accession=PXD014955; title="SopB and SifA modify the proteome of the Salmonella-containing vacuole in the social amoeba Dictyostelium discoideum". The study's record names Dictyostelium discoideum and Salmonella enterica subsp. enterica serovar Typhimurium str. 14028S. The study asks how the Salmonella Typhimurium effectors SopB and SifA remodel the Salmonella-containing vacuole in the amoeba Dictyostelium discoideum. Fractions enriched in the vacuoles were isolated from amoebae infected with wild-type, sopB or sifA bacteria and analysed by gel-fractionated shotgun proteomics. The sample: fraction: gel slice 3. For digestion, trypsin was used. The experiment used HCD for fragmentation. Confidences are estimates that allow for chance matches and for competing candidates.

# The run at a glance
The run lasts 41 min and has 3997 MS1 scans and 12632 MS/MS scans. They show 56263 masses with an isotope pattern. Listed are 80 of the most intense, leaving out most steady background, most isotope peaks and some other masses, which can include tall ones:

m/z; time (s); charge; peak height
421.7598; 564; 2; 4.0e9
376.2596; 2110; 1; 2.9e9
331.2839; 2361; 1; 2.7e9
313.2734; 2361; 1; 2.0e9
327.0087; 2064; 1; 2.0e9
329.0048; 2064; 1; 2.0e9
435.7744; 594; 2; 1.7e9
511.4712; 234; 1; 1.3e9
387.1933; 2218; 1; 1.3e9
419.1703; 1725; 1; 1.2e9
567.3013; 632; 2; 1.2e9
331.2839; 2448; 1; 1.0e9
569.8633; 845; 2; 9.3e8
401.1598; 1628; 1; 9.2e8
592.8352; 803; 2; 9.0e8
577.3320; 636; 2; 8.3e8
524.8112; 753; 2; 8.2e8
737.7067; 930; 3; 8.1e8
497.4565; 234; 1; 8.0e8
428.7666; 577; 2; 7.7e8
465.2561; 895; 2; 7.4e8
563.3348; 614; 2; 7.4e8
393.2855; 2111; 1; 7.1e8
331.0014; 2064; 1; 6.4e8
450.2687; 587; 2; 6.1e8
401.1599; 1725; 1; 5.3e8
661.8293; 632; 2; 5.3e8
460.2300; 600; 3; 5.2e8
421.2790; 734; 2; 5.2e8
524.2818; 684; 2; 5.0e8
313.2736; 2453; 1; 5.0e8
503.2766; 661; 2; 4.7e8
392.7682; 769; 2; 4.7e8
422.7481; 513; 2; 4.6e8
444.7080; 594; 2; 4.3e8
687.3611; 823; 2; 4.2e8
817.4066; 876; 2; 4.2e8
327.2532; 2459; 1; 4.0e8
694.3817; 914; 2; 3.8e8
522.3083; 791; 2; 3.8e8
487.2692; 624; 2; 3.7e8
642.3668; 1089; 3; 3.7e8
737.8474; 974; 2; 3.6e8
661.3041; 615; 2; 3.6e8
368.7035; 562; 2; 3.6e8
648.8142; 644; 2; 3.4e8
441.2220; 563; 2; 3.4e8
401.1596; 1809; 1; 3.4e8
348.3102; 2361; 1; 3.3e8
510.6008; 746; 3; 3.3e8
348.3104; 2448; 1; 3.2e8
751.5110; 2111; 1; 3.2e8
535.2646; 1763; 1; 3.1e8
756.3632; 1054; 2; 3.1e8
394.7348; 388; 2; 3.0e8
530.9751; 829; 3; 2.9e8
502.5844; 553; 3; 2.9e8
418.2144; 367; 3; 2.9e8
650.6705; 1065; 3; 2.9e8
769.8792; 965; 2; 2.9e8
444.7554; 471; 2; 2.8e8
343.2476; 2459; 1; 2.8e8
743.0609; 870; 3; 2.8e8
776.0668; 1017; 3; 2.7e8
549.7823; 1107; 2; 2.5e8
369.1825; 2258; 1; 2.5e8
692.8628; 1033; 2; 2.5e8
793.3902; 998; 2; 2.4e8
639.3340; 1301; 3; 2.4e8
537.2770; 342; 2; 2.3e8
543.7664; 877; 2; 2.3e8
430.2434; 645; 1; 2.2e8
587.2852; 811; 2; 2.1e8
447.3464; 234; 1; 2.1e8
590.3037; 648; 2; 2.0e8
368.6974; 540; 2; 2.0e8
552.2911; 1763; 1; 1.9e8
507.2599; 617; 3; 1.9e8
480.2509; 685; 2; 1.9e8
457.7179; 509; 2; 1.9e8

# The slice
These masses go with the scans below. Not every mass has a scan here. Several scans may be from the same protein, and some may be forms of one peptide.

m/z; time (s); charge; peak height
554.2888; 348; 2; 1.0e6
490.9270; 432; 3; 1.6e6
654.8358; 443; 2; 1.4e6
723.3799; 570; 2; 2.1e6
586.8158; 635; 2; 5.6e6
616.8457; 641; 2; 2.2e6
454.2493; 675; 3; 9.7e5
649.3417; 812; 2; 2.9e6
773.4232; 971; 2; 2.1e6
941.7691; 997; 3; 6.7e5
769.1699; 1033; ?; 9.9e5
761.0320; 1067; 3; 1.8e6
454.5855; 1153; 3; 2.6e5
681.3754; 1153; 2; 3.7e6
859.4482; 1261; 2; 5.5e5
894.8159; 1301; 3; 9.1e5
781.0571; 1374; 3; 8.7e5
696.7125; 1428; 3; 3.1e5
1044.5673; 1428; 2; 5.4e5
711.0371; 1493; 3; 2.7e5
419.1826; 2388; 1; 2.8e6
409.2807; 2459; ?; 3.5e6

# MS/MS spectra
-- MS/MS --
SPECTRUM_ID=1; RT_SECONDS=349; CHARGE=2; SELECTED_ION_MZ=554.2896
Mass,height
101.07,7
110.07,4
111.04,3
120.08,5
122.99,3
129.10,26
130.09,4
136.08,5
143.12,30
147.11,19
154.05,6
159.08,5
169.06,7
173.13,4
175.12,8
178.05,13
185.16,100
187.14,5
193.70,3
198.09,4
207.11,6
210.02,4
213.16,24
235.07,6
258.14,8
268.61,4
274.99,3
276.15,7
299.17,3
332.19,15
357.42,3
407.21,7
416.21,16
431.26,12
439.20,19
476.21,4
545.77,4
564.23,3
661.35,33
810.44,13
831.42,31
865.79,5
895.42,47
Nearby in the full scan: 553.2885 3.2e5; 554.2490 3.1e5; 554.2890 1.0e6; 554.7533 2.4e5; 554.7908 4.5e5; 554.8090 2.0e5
Assignment: LVSM[Oxidation]TEVNAK - confident, 98%
Protein: Talin-A (talA, P0CE95)
Annotated peaks:
mz,ion
147.11,y1
332.19,y3
431.26,y4
661.35,y6
895.42,y8
213.16,b2
129.10,y1-H2O
130.09,y1-NH3
831.42,y8-CH4SO
439.20,y8-H2O 2+
185.16,a2
235.07,int. SM[Oxidation]

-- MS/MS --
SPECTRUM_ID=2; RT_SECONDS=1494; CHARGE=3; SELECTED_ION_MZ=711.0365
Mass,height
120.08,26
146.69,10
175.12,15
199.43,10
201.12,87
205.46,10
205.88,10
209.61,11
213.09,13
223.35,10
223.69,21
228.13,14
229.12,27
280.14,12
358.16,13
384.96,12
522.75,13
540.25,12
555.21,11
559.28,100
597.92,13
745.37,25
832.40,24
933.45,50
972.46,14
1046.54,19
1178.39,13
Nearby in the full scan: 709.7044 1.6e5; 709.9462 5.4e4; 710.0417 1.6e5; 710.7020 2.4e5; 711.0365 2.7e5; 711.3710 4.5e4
Assignment: DLESAIN[Deamidated]NLLITSSVPASER at M+1 - tentative, 45%; DLESAINN[Deamidated]LLITSSVPASER at M+1 - tentative, 45%
Protein: Talin-A (talA, P0CE95)
Annotated peaks, assuming the first:
mz,ion
175.12,y1
559.28,y5
280.14,y5 2+
745.37,y7
832.40,y8
933.45,y9
1046.54,y10
229.12,b2
358.16,b3
201.12,a2
228.13,int. NL

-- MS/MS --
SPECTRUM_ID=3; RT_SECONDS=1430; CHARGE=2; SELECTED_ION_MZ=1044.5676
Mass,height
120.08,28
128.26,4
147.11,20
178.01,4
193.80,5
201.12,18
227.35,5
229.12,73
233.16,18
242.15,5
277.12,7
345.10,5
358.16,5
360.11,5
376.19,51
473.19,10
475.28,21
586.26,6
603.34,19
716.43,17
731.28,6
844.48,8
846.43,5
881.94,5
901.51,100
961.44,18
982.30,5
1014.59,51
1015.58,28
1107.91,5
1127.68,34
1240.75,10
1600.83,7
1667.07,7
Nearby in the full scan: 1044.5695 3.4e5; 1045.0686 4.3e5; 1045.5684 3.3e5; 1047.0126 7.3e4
Assignment: VEFIDDELLLGQIQNTLK - confident, 99%
Protein: Talin-A (talA, P0CE95)
Annotated peaks:
mz,ion
147.11,y1
475.28,y4
603.34,y5
716.43,y6
844.48,y7
901.51,y8
1014.59,y9
1127.68,y10
1240.75,y11
229.12,b2
376.19,b3
961.44,b8
201.12,a2
277.12,int. EF
358.16,int. DEL
473.19,int. IDDE
120.08,imm(F)

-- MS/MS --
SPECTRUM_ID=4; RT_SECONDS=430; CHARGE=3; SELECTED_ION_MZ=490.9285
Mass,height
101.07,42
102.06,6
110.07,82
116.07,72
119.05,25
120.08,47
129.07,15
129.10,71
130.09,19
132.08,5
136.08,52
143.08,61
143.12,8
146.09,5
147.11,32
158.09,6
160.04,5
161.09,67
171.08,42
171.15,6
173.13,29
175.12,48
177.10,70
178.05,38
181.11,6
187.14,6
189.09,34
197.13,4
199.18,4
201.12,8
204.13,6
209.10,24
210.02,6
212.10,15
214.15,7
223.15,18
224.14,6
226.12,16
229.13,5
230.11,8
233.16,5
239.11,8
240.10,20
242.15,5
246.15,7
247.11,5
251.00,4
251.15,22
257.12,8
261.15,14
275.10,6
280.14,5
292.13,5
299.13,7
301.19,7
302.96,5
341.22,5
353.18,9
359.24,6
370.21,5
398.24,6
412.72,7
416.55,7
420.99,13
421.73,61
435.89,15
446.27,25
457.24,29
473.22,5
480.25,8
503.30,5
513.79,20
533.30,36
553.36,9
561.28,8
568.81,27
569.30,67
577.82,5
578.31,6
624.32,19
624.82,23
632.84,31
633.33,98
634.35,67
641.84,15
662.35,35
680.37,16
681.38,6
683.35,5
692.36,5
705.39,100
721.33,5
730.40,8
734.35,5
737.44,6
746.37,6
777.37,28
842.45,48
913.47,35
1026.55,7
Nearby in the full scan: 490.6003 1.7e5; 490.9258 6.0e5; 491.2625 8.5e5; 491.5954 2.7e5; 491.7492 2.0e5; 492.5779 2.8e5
Assignment: STQQLAHATSSLAR - confident, 99%
Protein: Talin-A (talA, P0CE95)
Annotated peaks:
mz,ion
175.12,y1
246.15,y2
359.24,y3
446.27,y4
533.30,y5
634.35,y6
705.39,y7
842.45,y8
421.73,y8 2+
913.47,y9
457.24,y9 2+
1026.55,y10
513.79,y10 2+
577.82,y11 2+
641.84,y12 2+
692.36,y13 2+
189.09,b2
158.09,y1-NH3
229.13,y2-NH3
412.72,y8-H2O 2+
568.81,y11-H2O 2+
569.30,y11-NH3 2+
632.84,y12-H2O 2+
633.33,y12-NH3 2+
171.08,b2-H2O
299.13,b3-H2O
161.09,a2
173.13,int. SL-CO
181.11,int. AH-CO
201.12,int. SL
209.10,int. AH
212.10,int. TQ-H2O
214.15,int. QL-CO
230.11,int. TQ
242.15,int. QL
257.12,int. QQ
280.14,int. AHA
370.21,int. QQL
101.07,imm(Q)
110.07,imm(H)

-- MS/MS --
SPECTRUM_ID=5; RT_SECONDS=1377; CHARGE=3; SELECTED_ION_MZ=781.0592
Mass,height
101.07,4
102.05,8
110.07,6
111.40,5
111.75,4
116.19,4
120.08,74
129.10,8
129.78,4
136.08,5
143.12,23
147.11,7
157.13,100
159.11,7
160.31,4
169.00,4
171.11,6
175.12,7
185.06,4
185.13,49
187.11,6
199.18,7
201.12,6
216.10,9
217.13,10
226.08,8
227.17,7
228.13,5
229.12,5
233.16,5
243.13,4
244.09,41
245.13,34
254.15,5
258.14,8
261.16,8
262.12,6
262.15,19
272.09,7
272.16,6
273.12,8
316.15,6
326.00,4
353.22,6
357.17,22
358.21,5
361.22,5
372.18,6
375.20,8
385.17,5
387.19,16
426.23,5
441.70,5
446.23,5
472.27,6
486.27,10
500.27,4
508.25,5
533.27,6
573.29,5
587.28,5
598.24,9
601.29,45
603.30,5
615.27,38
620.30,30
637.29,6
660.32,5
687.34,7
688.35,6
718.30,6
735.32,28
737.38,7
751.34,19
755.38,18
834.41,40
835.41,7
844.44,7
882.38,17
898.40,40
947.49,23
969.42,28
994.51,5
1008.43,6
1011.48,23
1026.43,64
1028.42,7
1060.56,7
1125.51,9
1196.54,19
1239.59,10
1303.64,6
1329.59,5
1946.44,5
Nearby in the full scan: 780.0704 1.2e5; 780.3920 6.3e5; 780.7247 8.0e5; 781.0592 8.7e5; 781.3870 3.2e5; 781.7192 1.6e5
Assignment: AISDLSSVALSVAVGSFDSSANNK at M+2 - fairly confident, 90%
Protein: Talin-A (talA, P0CE95)
Annotated peaks:
mz,ion
147.11,y1
261.16,y2
375.20,y3
446.23,y4
533.27,y5
620.30,y6
735.32,y7
882.38,y8
441.70,y8 2+
969.42,y9
1026.43,y10
1125.51,y11
1196.54,y12
185.13,b2
272.16,b3
387.19,b4
500.27,b5
844.44,b9
129.10,y1-H2O
718.30,y7-NH3
1008.43,y10-H2O
254.15,b3-H2O
755.38,b8-H2O
157.13,a2
472.27,a5
143.12,int. VA-CO
159.11,int. SV-CO
171.11,int. VA
187.11,int. SV
201.12,int. IS
228.13,int. AVG
229.12,int. DL
258.14,int. SVA
273.12,int. SAN
316.15,int. ISD
120.08,imm(F)

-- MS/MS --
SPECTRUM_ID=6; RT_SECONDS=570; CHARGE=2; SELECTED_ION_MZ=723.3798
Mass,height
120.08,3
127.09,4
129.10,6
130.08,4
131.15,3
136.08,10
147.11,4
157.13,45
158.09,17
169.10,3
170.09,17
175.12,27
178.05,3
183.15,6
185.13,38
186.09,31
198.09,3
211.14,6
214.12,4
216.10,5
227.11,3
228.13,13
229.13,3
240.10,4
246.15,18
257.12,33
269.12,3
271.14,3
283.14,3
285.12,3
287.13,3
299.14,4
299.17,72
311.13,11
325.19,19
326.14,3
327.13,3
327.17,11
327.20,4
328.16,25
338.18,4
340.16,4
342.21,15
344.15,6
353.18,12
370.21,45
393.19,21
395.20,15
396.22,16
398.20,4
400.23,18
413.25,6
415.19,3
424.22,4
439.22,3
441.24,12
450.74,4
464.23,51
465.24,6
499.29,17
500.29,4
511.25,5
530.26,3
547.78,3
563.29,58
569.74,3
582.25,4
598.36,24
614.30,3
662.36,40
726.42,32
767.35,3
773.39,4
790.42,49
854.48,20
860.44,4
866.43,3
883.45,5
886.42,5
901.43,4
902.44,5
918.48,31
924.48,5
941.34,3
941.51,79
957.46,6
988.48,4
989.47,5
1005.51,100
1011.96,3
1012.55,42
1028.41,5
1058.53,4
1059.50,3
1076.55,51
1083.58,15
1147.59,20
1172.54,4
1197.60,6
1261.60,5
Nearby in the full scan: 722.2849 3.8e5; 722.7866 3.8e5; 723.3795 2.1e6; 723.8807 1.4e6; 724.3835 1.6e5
Assignment: ALNAASQQVVAM[Oxidation]AR - confident, 99%
Protein: Talin-A (talA, P0CE95)
Annotated peaks:
mz,ion
175.12,y1
246.15,y2
393.19,y3
464.23,y4
563.29,y5
662.36,y6
790.42,y7
918.48,y8
1005.51,y9
1076.55,y10
1147.59,y11
185.13,b2
299.17,b3
370.21,b4
441.24,b5
158.09,y1-NH3
229.13,y2-NH3
400.23,y4-CH4SO
499.29,y5-CH4SO
598.36,y6-CH4SO
726.42,y7-CH4SO
773.39,y7-NH3
854.48,y8-CH4SO
941.51,y9-CH4SO
988.48,y9-NH3
1012.55,y10-CH4SO
530.26,y10-NH3 2+
353.18,b4-NH3
424.22,b5-NH3
511.25,b6-NH3
157.13,a2
342.21,a4
413.25,a5
186.09,int. NA
198.09,int. SQ-H2O
216.10,int. SQ
228.13,int. LN
257.12,int. QQ
269.12,int. ASQ-H2O
287.13,int. ASQ
326.14,int. SQQ-H2O
327.20,int. QVV
344.15,int. SQQ
415.19,int. ASQQ

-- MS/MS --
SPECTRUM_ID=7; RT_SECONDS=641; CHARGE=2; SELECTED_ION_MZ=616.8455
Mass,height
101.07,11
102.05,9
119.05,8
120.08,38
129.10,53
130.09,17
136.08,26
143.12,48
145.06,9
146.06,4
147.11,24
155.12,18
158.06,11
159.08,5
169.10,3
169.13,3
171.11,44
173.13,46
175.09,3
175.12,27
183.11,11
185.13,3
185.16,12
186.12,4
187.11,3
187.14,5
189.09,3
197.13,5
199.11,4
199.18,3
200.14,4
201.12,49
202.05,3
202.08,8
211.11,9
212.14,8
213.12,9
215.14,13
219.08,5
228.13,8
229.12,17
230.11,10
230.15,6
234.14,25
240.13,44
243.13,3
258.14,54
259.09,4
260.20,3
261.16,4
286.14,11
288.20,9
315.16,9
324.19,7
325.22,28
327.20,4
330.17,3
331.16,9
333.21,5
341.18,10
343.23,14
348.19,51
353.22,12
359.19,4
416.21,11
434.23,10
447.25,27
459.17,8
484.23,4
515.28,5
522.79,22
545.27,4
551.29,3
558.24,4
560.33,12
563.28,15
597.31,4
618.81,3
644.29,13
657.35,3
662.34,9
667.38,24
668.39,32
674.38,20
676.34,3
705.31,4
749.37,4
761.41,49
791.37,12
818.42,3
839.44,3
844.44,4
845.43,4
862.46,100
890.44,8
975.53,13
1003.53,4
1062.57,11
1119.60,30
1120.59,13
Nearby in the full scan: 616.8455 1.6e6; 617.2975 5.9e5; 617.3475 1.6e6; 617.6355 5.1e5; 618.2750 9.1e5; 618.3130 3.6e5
Assignment: LGSITSNLVNSK - confident, 99%
Protein: Talin-A (talA, P0CE95)
Annotated peaks:
mz,ion
147.11,y1
234.14,y2
348.19,y3
447.25,y4
560.33,y5
674.38,y6
761.41,y7
862.46,y8
1062.57,y10
1119.60,y11
171.11,b2
258.14,b3
129.10,y1-H2O
130.09,y1-NH3
331.16,y3-NH3
657.35,y6-NH3
844.44,y8-H2O
845.43,y8-NH3
522.79,y10-H2O 2+
551.29,y11-H2O 2+
240.13,b3-H2O
353.22,b4-H2O
143.12,a2
230.15,a3
145.06,int. GS
173.13,int. SI-CO
183.11,int. SI-H2O
187.14,int. IT-CO
189.09,int. TS
197.13,int. IT-H2O
200.14,int. NL-CO
201.12,int. SI
202.08,int. SN
215.14,int. IT
228.13,int. NL
315.16,int. SNL
327.20,int. NLV
359.19,int. GSIT
416.21,int. ITSN

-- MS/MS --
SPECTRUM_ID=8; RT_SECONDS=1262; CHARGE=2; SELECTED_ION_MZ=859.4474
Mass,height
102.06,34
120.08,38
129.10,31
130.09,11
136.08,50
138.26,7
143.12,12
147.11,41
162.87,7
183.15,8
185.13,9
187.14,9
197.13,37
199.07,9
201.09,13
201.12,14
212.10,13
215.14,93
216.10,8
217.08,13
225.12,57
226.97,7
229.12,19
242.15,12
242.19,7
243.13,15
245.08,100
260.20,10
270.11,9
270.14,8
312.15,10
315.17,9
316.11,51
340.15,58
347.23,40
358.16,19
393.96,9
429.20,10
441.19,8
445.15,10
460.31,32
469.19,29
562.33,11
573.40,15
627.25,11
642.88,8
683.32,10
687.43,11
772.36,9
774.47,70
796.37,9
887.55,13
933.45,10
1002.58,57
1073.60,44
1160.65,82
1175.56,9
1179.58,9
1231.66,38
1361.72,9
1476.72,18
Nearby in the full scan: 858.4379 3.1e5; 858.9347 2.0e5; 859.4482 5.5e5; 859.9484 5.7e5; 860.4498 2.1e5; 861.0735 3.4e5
Assignment: ELDEASADISNLLSLK - confident, 99%
Protein: Talin-A (talA, P0CE95)
Annotated peaks:
mz,ion
147.11,y1
260.20,y2
347.23,y3
460.31,y4
573.40,y5
687.43,y6
774.47,y7
887.55,y8
1002.58,y9
1073.60,y10
1160.65,y11
243.13,b2
358.16,b3
129.10,y1-H2O
130.09,y1-NH3
242.19,y2-H2O
225.12,b2-H2O
340.15,b3-H2O
469.19,b4-H2O
102.06,a1
215.14,a2
201.09,int. EA
201.12,int. IS
217.08,int. DE-CO
229.12,int. LD
245.08,int. DE
315.17,int. ISN
316.11,int. DEA

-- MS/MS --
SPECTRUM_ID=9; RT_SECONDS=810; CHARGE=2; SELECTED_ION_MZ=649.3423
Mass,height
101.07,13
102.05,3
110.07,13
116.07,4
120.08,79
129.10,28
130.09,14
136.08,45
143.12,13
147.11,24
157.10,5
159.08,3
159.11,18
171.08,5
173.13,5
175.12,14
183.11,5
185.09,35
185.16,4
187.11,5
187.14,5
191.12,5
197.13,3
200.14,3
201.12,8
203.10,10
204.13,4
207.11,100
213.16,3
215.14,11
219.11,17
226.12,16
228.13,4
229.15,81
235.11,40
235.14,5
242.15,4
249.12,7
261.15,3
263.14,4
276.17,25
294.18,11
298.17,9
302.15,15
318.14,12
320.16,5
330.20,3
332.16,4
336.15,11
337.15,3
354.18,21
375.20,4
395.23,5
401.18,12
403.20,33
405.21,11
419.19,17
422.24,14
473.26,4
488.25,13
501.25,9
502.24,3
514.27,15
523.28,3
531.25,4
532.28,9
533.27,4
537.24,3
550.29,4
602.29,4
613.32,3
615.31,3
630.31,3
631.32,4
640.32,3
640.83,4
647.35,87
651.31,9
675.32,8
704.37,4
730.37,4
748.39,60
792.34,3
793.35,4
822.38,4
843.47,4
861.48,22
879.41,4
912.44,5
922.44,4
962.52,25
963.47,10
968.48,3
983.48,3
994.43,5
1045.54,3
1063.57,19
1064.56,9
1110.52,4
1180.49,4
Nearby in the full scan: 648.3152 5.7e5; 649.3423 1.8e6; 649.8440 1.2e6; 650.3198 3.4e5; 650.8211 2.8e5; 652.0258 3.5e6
Assignment: SFTTLTPQQFK - confident, 99%
Protein: Talin-A (talA, P0CE95)
Annotated peaks:
mz,ion
147.11,y1
294.18,y2
422.24,y3
647.35,y5
861.48,y7
962.52,y8
1063.57,y9
235.11,b2
336.15,b3
129.10,y1-H2O
130.09,y1-NH3
405.21,y3-NH3
533.27,y4-NH3
843.47,y7-H2O
473.26,y8-NH3 2+
523.28,y9-H2O 2+
318.14,b3-H2O
419.19,b4-H2O
532.28,b5-H2O
730.37,b7-H2O
207.11,a2
640.83,precursor-NH3 2+
185.09,int. TT-H2O
187.14,int. TL-CO
197.13,int. TL-H2O
203.10,int. TT
215.14,int. TL
226.12,int. PQ
249.12,int. FT
354.18,int. PQQ
101.07,imm(Q)
120.08,imm(F)

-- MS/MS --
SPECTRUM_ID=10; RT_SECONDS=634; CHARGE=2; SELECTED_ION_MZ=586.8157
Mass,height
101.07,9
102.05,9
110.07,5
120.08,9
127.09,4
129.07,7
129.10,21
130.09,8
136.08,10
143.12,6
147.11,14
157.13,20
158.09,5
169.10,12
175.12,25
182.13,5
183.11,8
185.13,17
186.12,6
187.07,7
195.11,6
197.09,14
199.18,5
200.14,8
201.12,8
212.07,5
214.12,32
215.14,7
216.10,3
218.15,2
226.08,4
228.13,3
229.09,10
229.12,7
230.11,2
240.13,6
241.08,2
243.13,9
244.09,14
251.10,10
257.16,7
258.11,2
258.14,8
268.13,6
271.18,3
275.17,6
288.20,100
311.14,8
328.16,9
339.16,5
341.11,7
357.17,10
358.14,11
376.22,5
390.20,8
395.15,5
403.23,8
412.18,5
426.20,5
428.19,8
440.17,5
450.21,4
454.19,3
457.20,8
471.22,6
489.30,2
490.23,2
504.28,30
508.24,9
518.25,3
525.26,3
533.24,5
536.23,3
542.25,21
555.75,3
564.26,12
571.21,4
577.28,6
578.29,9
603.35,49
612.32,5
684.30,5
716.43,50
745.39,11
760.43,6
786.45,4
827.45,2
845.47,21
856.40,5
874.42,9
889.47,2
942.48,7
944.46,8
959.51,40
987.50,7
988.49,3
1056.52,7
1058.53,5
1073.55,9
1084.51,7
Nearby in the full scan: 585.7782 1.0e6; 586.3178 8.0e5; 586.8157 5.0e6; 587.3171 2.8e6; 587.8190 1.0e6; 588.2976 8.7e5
Assignment: VNNELVTDIR - confident, 99%
Protein: Talin-A (talA, P0CE95)
Annotated peaks:
mz,ion
175.12,y1
288.20,y2
403.23,y3
504.28,y4
603.35,y5
716.43,y6
845.47,y7
959.51,y8
1073.55,y9
214.12,b2
328.16,b3
457.20,b4
158.09,y1-NH3
271.18,y2-NH3
827.45,y7-H2O
1056.52,y9-NH3
197.09,b2-NH3
311.14,b3-NH3
440.17,b4-NH3
186.12,a2
183.11,int. VT-H2O
201.12,int. VT
215.14,int. EL-CO
216.10,int. NE-CO
226.08,int. NE-H2O
229.09,int. NN
229.12,int. DI
243.13,int. EL
244.09,int. NE
339.16,int. NEL-H2O
357.17,int. NEL
358.14,int. NNE
471.22,int. NNEL
102.05,imm(E)

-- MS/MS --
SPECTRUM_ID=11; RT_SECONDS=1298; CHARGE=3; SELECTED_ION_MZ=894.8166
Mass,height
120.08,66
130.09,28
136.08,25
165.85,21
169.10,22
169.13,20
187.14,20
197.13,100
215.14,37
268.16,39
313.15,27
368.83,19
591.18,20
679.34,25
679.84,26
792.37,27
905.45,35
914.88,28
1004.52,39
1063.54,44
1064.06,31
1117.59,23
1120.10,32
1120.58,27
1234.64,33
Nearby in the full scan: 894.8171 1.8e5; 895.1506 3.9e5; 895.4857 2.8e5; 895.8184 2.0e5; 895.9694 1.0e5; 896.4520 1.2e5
Assignment: ITASALSTLVSHAQNAIVLTENEATK - fairly confident, 90%
Protein: Talin-A (talA, P0CE95)
Annotated peaks:
mz,ion
792.37,y7
905.45,y8
1004.52,y9
1117.59,y10
1063.54,y20 2+
1120.10,y21 2+
1234.64,y24 2+
215.14,b2
130.09,y1-NH3
197.13,b2-H2O
268.16,b3-H2O
187.14,a2

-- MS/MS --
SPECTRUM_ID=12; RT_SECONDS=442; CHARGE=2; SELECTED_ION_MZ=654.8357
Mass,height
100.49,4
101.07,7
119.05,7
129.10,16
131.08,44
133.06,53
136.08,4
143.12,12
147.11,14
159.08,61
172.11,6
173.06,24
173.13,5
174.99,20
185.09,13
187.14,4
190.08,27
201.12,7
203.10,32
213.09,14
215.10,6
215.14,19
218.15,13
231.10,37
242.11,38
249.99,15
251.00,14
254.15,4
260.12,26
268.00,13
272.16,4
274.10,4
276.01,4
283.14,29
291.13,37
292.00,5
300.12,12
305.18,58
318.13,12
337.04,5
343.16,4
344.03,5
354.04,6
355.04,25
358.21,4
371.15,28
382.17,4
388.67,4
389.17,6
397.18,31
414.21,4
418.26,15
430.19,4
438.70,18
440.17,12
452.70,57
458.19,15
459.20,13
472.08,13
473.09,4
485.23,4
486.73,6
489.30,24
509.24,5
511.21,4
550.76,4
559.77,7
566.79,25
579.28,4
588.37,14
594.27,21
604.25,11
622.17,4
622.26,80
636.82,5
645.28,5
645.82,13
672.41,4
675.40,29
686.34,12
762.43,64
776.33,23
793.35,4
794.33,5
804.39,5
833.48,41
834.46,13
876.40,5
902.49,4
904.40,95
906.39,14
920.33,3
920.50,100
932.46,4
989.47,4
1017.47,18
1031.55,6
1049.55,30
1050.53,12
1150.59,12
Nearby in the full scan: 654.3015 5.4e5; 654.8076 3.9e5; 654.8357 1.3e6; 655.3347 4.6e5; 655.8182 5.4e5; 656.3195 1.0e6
Assignment: SATESASSVAISAK - confident, 99%
Protein: Talin-A (talA, P0CE95)
Annotated peaks:
mz,ion
147.11,y1
218.15,y2
305.18,y3
418.26,y4
489.30,y5
588.37,y6
675.40,y7
762.43,y8
920.50,y10
1049.55,y11
1150.59,y12
159.08,b2
260.12,b3
389.17,b4
129.10,y1-H2O
201.12,y2-NH3
902.49,y10-H2O
566.79,y12-H2O 2+
242.11,b3-H2O
371.15,b4-H2O
458.19,b5-H2O
131.08,a2
254.15,int. AIS-H2O
272.16,int. AIS
300.12,int. TES-H2O
318.13,int. TES

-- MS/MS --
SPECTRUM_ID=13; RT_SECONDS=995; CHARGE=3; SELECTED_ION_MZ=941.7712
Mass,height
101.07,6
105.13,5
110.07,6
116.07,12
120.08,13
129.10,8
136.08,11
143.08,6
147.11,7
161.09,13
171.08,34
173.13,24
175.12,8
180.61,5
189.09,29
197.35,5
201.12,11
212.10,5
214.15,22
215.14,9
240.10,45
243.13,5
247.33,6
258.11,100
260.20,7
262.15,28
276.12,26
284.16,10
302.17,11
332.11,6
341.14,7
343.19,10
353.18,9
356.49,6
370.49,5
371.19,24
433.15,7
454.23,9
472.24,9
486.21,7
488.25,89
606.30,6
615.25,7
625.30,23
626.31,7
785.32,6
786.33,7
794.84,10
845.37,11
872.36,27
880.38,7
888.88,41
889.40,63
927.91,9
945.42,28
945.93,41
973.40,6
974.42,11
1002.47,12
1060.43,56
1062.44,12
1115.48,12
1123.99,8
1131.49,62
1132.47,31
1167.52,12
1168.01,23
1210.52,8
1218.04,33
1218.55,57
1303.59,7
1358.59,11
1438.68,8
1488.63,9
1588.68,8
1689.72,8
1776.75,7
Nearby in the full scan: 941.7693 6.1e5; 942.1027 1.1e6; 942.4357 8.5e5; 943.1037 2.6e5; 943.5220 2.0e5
Assignment: STSLTSDELLSTTENLASTSC[Carbamidomethyl]HPESR - confident, 99%
Protein: Talin-A (talA, P0CE95)
Annotated peaks:
mz,ion
175.12,y1
262.15,y2
488.25,y4
625.30,y5
785.32,y6
872.36,y7
973.40,y8
1060.43,y9
1131.49,y10
1358.59,y12
1588.68,y14
794.84,y14 2+
1689.72,y15
845.37,y15 2+
1776.75,y16
888.88,y16 2+
945.42,y17 2+
1123.99,y20 2+
1167.52,y21 2+
1218.04,y22 2+
189.09,b2
276.12,b3
786.33,y14-NH3 2+
880.38,y16-NH3 2+
1115.48,y20-NH3 2+
171.08,b2-H2O
258.11,b3-H2O
371.19,b4-H2O
472.24,b5-H2O
161.09,a2
173.13,int. SL-CO
201.12,int. SL
215.14,int. LT
243.13,int. EL
284.16,int. TSL-H2O
302.17,int. TSL
332.11,int. SDE
433.15,int. TSDE
110.07,imm(H)
945.93,y17 2+ M+1
1168.01,y21 2+ M+1

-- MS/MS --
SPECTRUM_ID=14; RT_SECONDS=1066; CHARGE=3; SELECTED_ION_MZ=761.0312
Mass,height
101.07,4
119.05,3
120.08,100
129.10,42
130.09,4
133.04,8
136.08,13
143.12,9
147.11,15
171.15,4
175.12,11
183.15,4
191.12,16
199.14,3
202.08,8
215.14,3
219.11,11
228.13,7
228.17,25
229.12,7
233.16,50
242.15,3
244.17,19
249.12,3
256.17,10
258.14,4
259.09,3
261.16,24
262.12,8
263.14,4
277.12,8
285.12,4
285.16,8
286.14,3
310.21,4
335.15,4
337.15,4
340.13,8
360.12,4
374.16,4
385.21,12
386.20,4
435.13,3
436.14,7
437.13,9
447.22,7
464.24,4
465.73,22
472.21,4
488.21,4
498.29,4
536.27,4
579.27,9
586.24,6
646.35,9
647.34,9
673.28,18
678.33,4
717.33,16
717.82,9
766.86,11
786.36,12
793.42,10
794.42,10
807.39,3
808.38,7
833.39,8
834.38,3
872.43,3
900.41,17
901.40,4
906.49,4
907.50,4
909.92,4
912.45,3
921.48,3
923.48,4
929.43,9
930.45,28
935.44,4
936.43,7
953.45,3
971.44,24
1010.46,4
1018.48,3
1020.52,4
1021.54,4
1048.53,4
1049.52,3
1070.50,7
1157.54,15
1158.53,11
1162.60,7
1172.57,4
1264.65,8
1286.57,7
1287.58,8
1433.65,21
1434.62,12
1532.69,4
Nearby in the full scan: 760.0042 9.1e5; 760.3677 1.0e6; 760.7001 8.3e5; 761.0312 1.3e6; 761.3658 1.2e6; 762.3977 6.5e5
Assignment: LFNSTNAVFESVANLSNHC[Carbamidomethyl]R at M+1 - confident, 99%
Protein: Talin-A (talA, P0CE95)
Annotated peaks:
mz,ion
175.12,y1
335.15,y2
472.21,y3
586.24,y4
673.28,y5
337.15,y5 2+
786.36,y6
900.41,y7
971.44,y8
1070.50,y9
1157.54,y10
579.27,y10 2+
1286.57,y11
1433.65,y12
717.33,y12 2+
1532.69,y13
766.86,y13 2+
909.92,y16 2+
953.45,y17 2+
1010.46,y18 2+
261.16,b2
901.40,y16-NH3 2+
233.16,a2
258.14,int. SVA
285.16,int. NAV
374.16,int. STNA
386.20,int. TNAV
447.22,int. AVFE
120.08,imm(F)
133.04,imm(C(cam))
1287.58,y11 M+1

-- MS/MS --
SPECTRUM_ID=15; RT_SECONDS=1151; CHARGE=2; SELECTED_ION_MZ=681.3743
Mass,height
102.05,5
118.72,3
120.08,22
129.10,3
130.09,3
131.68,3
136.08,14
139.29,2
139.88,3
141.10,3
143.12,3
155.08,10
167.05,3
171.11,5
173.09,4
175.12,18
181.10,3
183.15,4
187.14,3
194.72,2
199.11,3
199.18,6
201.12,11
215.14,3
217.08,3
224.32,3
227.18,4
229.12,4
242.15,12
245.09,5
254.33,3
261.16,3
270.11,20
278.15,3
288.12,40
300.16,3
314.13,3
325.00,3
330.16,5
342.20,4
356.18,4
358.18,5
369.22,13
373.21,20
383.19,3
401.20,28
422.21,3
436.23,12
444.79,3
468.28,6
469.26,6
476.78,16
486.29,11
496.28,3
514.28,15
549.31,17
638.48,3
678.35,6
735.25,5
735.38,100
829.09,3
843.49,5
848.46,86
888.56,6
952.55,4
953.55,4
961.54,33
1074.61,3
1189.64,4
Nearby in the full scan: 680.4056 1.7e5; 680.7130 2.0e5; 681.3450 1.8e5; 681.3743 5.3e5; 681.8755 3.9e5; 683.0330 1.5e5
Assignment: ATDLLIGELGGFR - confident, 99%
Protein: Talin-A (talA, P0CE95)
Annotated peaks:
mz,ion
175.12,y1
436.23,y4
549.31,y5
678.35,y6
735.38,y7
848.46,y8
961.54,y9
1189.64,y11
173.09,b2
288.12,b3
401.20,b4
514.28,b5
155.08,b2-H2O
270.11,b3-H2O
383.19,b4-H2O
496.28,b5-H2O
373.21,a4
486.29,a5
143.12,int. IG-CO
171.11,int. IG
199.18,int. LL-CO
201.12,int. DL-CO
217.08,int. TD
227.18,int. LL
229.12,int. DL
300.16,int. IGE
330.16,int. TDL
342.20,int. DLL
102.05,imm(E)
120.08,imm(F)

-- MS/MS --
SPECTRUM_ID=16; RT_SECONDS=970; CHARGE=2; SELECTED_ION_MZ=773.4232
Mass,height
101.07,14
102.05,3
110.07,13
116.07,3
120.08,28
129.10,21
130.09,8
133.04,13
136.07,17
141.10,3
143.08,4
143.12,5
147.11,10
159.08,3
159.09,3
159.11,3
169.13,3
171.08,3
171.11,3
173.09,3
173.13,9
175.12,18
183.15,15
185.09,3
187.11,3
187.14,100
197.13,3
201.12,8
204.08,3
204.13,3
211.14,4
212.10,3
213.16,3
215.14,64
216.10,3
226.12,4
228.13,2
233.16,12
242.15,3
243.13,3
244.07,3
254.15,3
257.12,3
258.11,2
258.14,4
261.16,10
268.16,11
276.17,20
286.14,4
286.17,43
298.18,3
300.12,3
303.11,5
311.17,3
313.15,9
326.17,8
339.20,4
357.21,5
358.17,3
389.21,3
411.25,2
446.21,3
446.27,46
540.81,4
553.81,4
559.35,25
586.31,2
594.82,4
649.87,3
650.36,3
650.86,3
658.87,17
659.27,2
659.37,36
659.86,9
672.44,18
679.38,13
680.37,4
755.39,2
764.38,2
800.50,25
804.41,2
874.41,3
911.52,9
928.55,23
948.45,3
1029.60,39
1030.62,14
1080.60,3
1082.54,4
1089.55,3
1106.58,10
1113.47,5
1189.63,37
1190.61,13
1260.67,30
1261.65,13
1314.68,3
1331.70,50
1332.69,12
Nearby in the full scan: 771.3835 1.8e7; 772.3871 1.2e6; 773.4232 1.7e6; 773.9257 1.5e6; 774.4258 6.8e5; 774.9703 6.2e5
Assignment: TIAAC[Carbamidomethyl]TQQLLGITR - confident, 99%
Protein: Talin-A (talA, P0CE95)
Annotated peaks:
mz,ion
175.12,y1
276.17,y2
446.27,y4
559.35,y5
672.44,y6
800.50,y7
928.55,y8
1029.60,y9
1189.63,y10
1260.67,y11
1331.70,y12
215.14,b2
286.17,b3
357.21,b4
874.41,b8
586.31,y10-H2O 2+
1314.68,y12-NH3
197.13,b2-H2O
268.16,b3-H2O
339.20,b4-H2O
187.14,a2
143.08,int. AA
143.12,int. LG-CO
171.11,int. LG
242.15,int. QL
257.12,int. QQ
303.11,int. AAC[Carbamidomethyl]
101.07,imm(Q)
133.04,imm(C(cam))

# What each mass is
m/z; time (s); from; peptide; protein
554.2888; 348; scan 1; LVSM[Oxidation]TEVNAK; talA
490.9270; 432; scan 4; STQQLAHATSSLAR; talA
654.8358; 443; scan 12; SATESASSVAISAK; talA
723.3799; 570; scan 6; ALNAASQQVVAM[Oxidation]AR; talA
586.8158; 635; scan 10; VNNELVTDIR; talA
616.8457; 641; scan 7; LGSITSNLVNSK; talA
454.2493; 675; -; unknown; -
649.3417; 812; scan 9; SFTTLTPQQFK; talA
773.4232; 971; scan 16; TIAAC[Carbamidomethyl]TQQLLGITR; talA
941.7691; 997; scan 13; STSLTSDELLSTTENLASTSC[Carbamidomethyl]HPESR; talA
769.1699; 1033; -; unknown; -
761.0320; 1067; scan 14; LFNSTNAVFESVANLSNHC[Carbamidomethyl]R at M+1; talA
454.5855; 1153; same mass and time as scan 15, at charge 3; ATDLLIGELGGFR; talA
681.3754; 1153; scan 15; ATDLLIGELGGFR; talA
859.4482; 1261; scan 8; ELDEASADISNLLSLK; talA
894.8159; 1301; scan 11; ITASALSTLVSHAQNAIVLTENEATK; talA
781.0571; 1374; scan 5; AISDLSSVALSVAVGSFDSSANNK at M+2; talA
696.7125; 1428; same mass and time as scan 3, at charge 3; VEFIDDELLLGQIQNTLK; talA
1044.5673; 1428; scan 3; VEFIDDELLLGQIQNTLK; talA
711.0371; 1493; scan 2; DLESAIN[Deamidated]NLLITSSVPASER at M+1 (uncertain); talA
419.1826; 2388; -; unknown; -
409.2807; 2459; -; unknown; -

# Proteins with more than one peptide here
- Scans 1, 2, 3, 4, 5, 6, 7, 8, 9, 10, 11, 12, 13, 14, 15 and 16: 16 peptides of Talin-A (talA, P0CE95). These scans cover residues 248-257, 428-440, 453-463, 621-664, 806-825, 1049-1058, 1070-1083, 1157-1172, 1200-1213, 1226-1251, 1364-1375, 1443-1456, 1479-1492, 1514-1533 and 1615-1638 of its 2492 residues.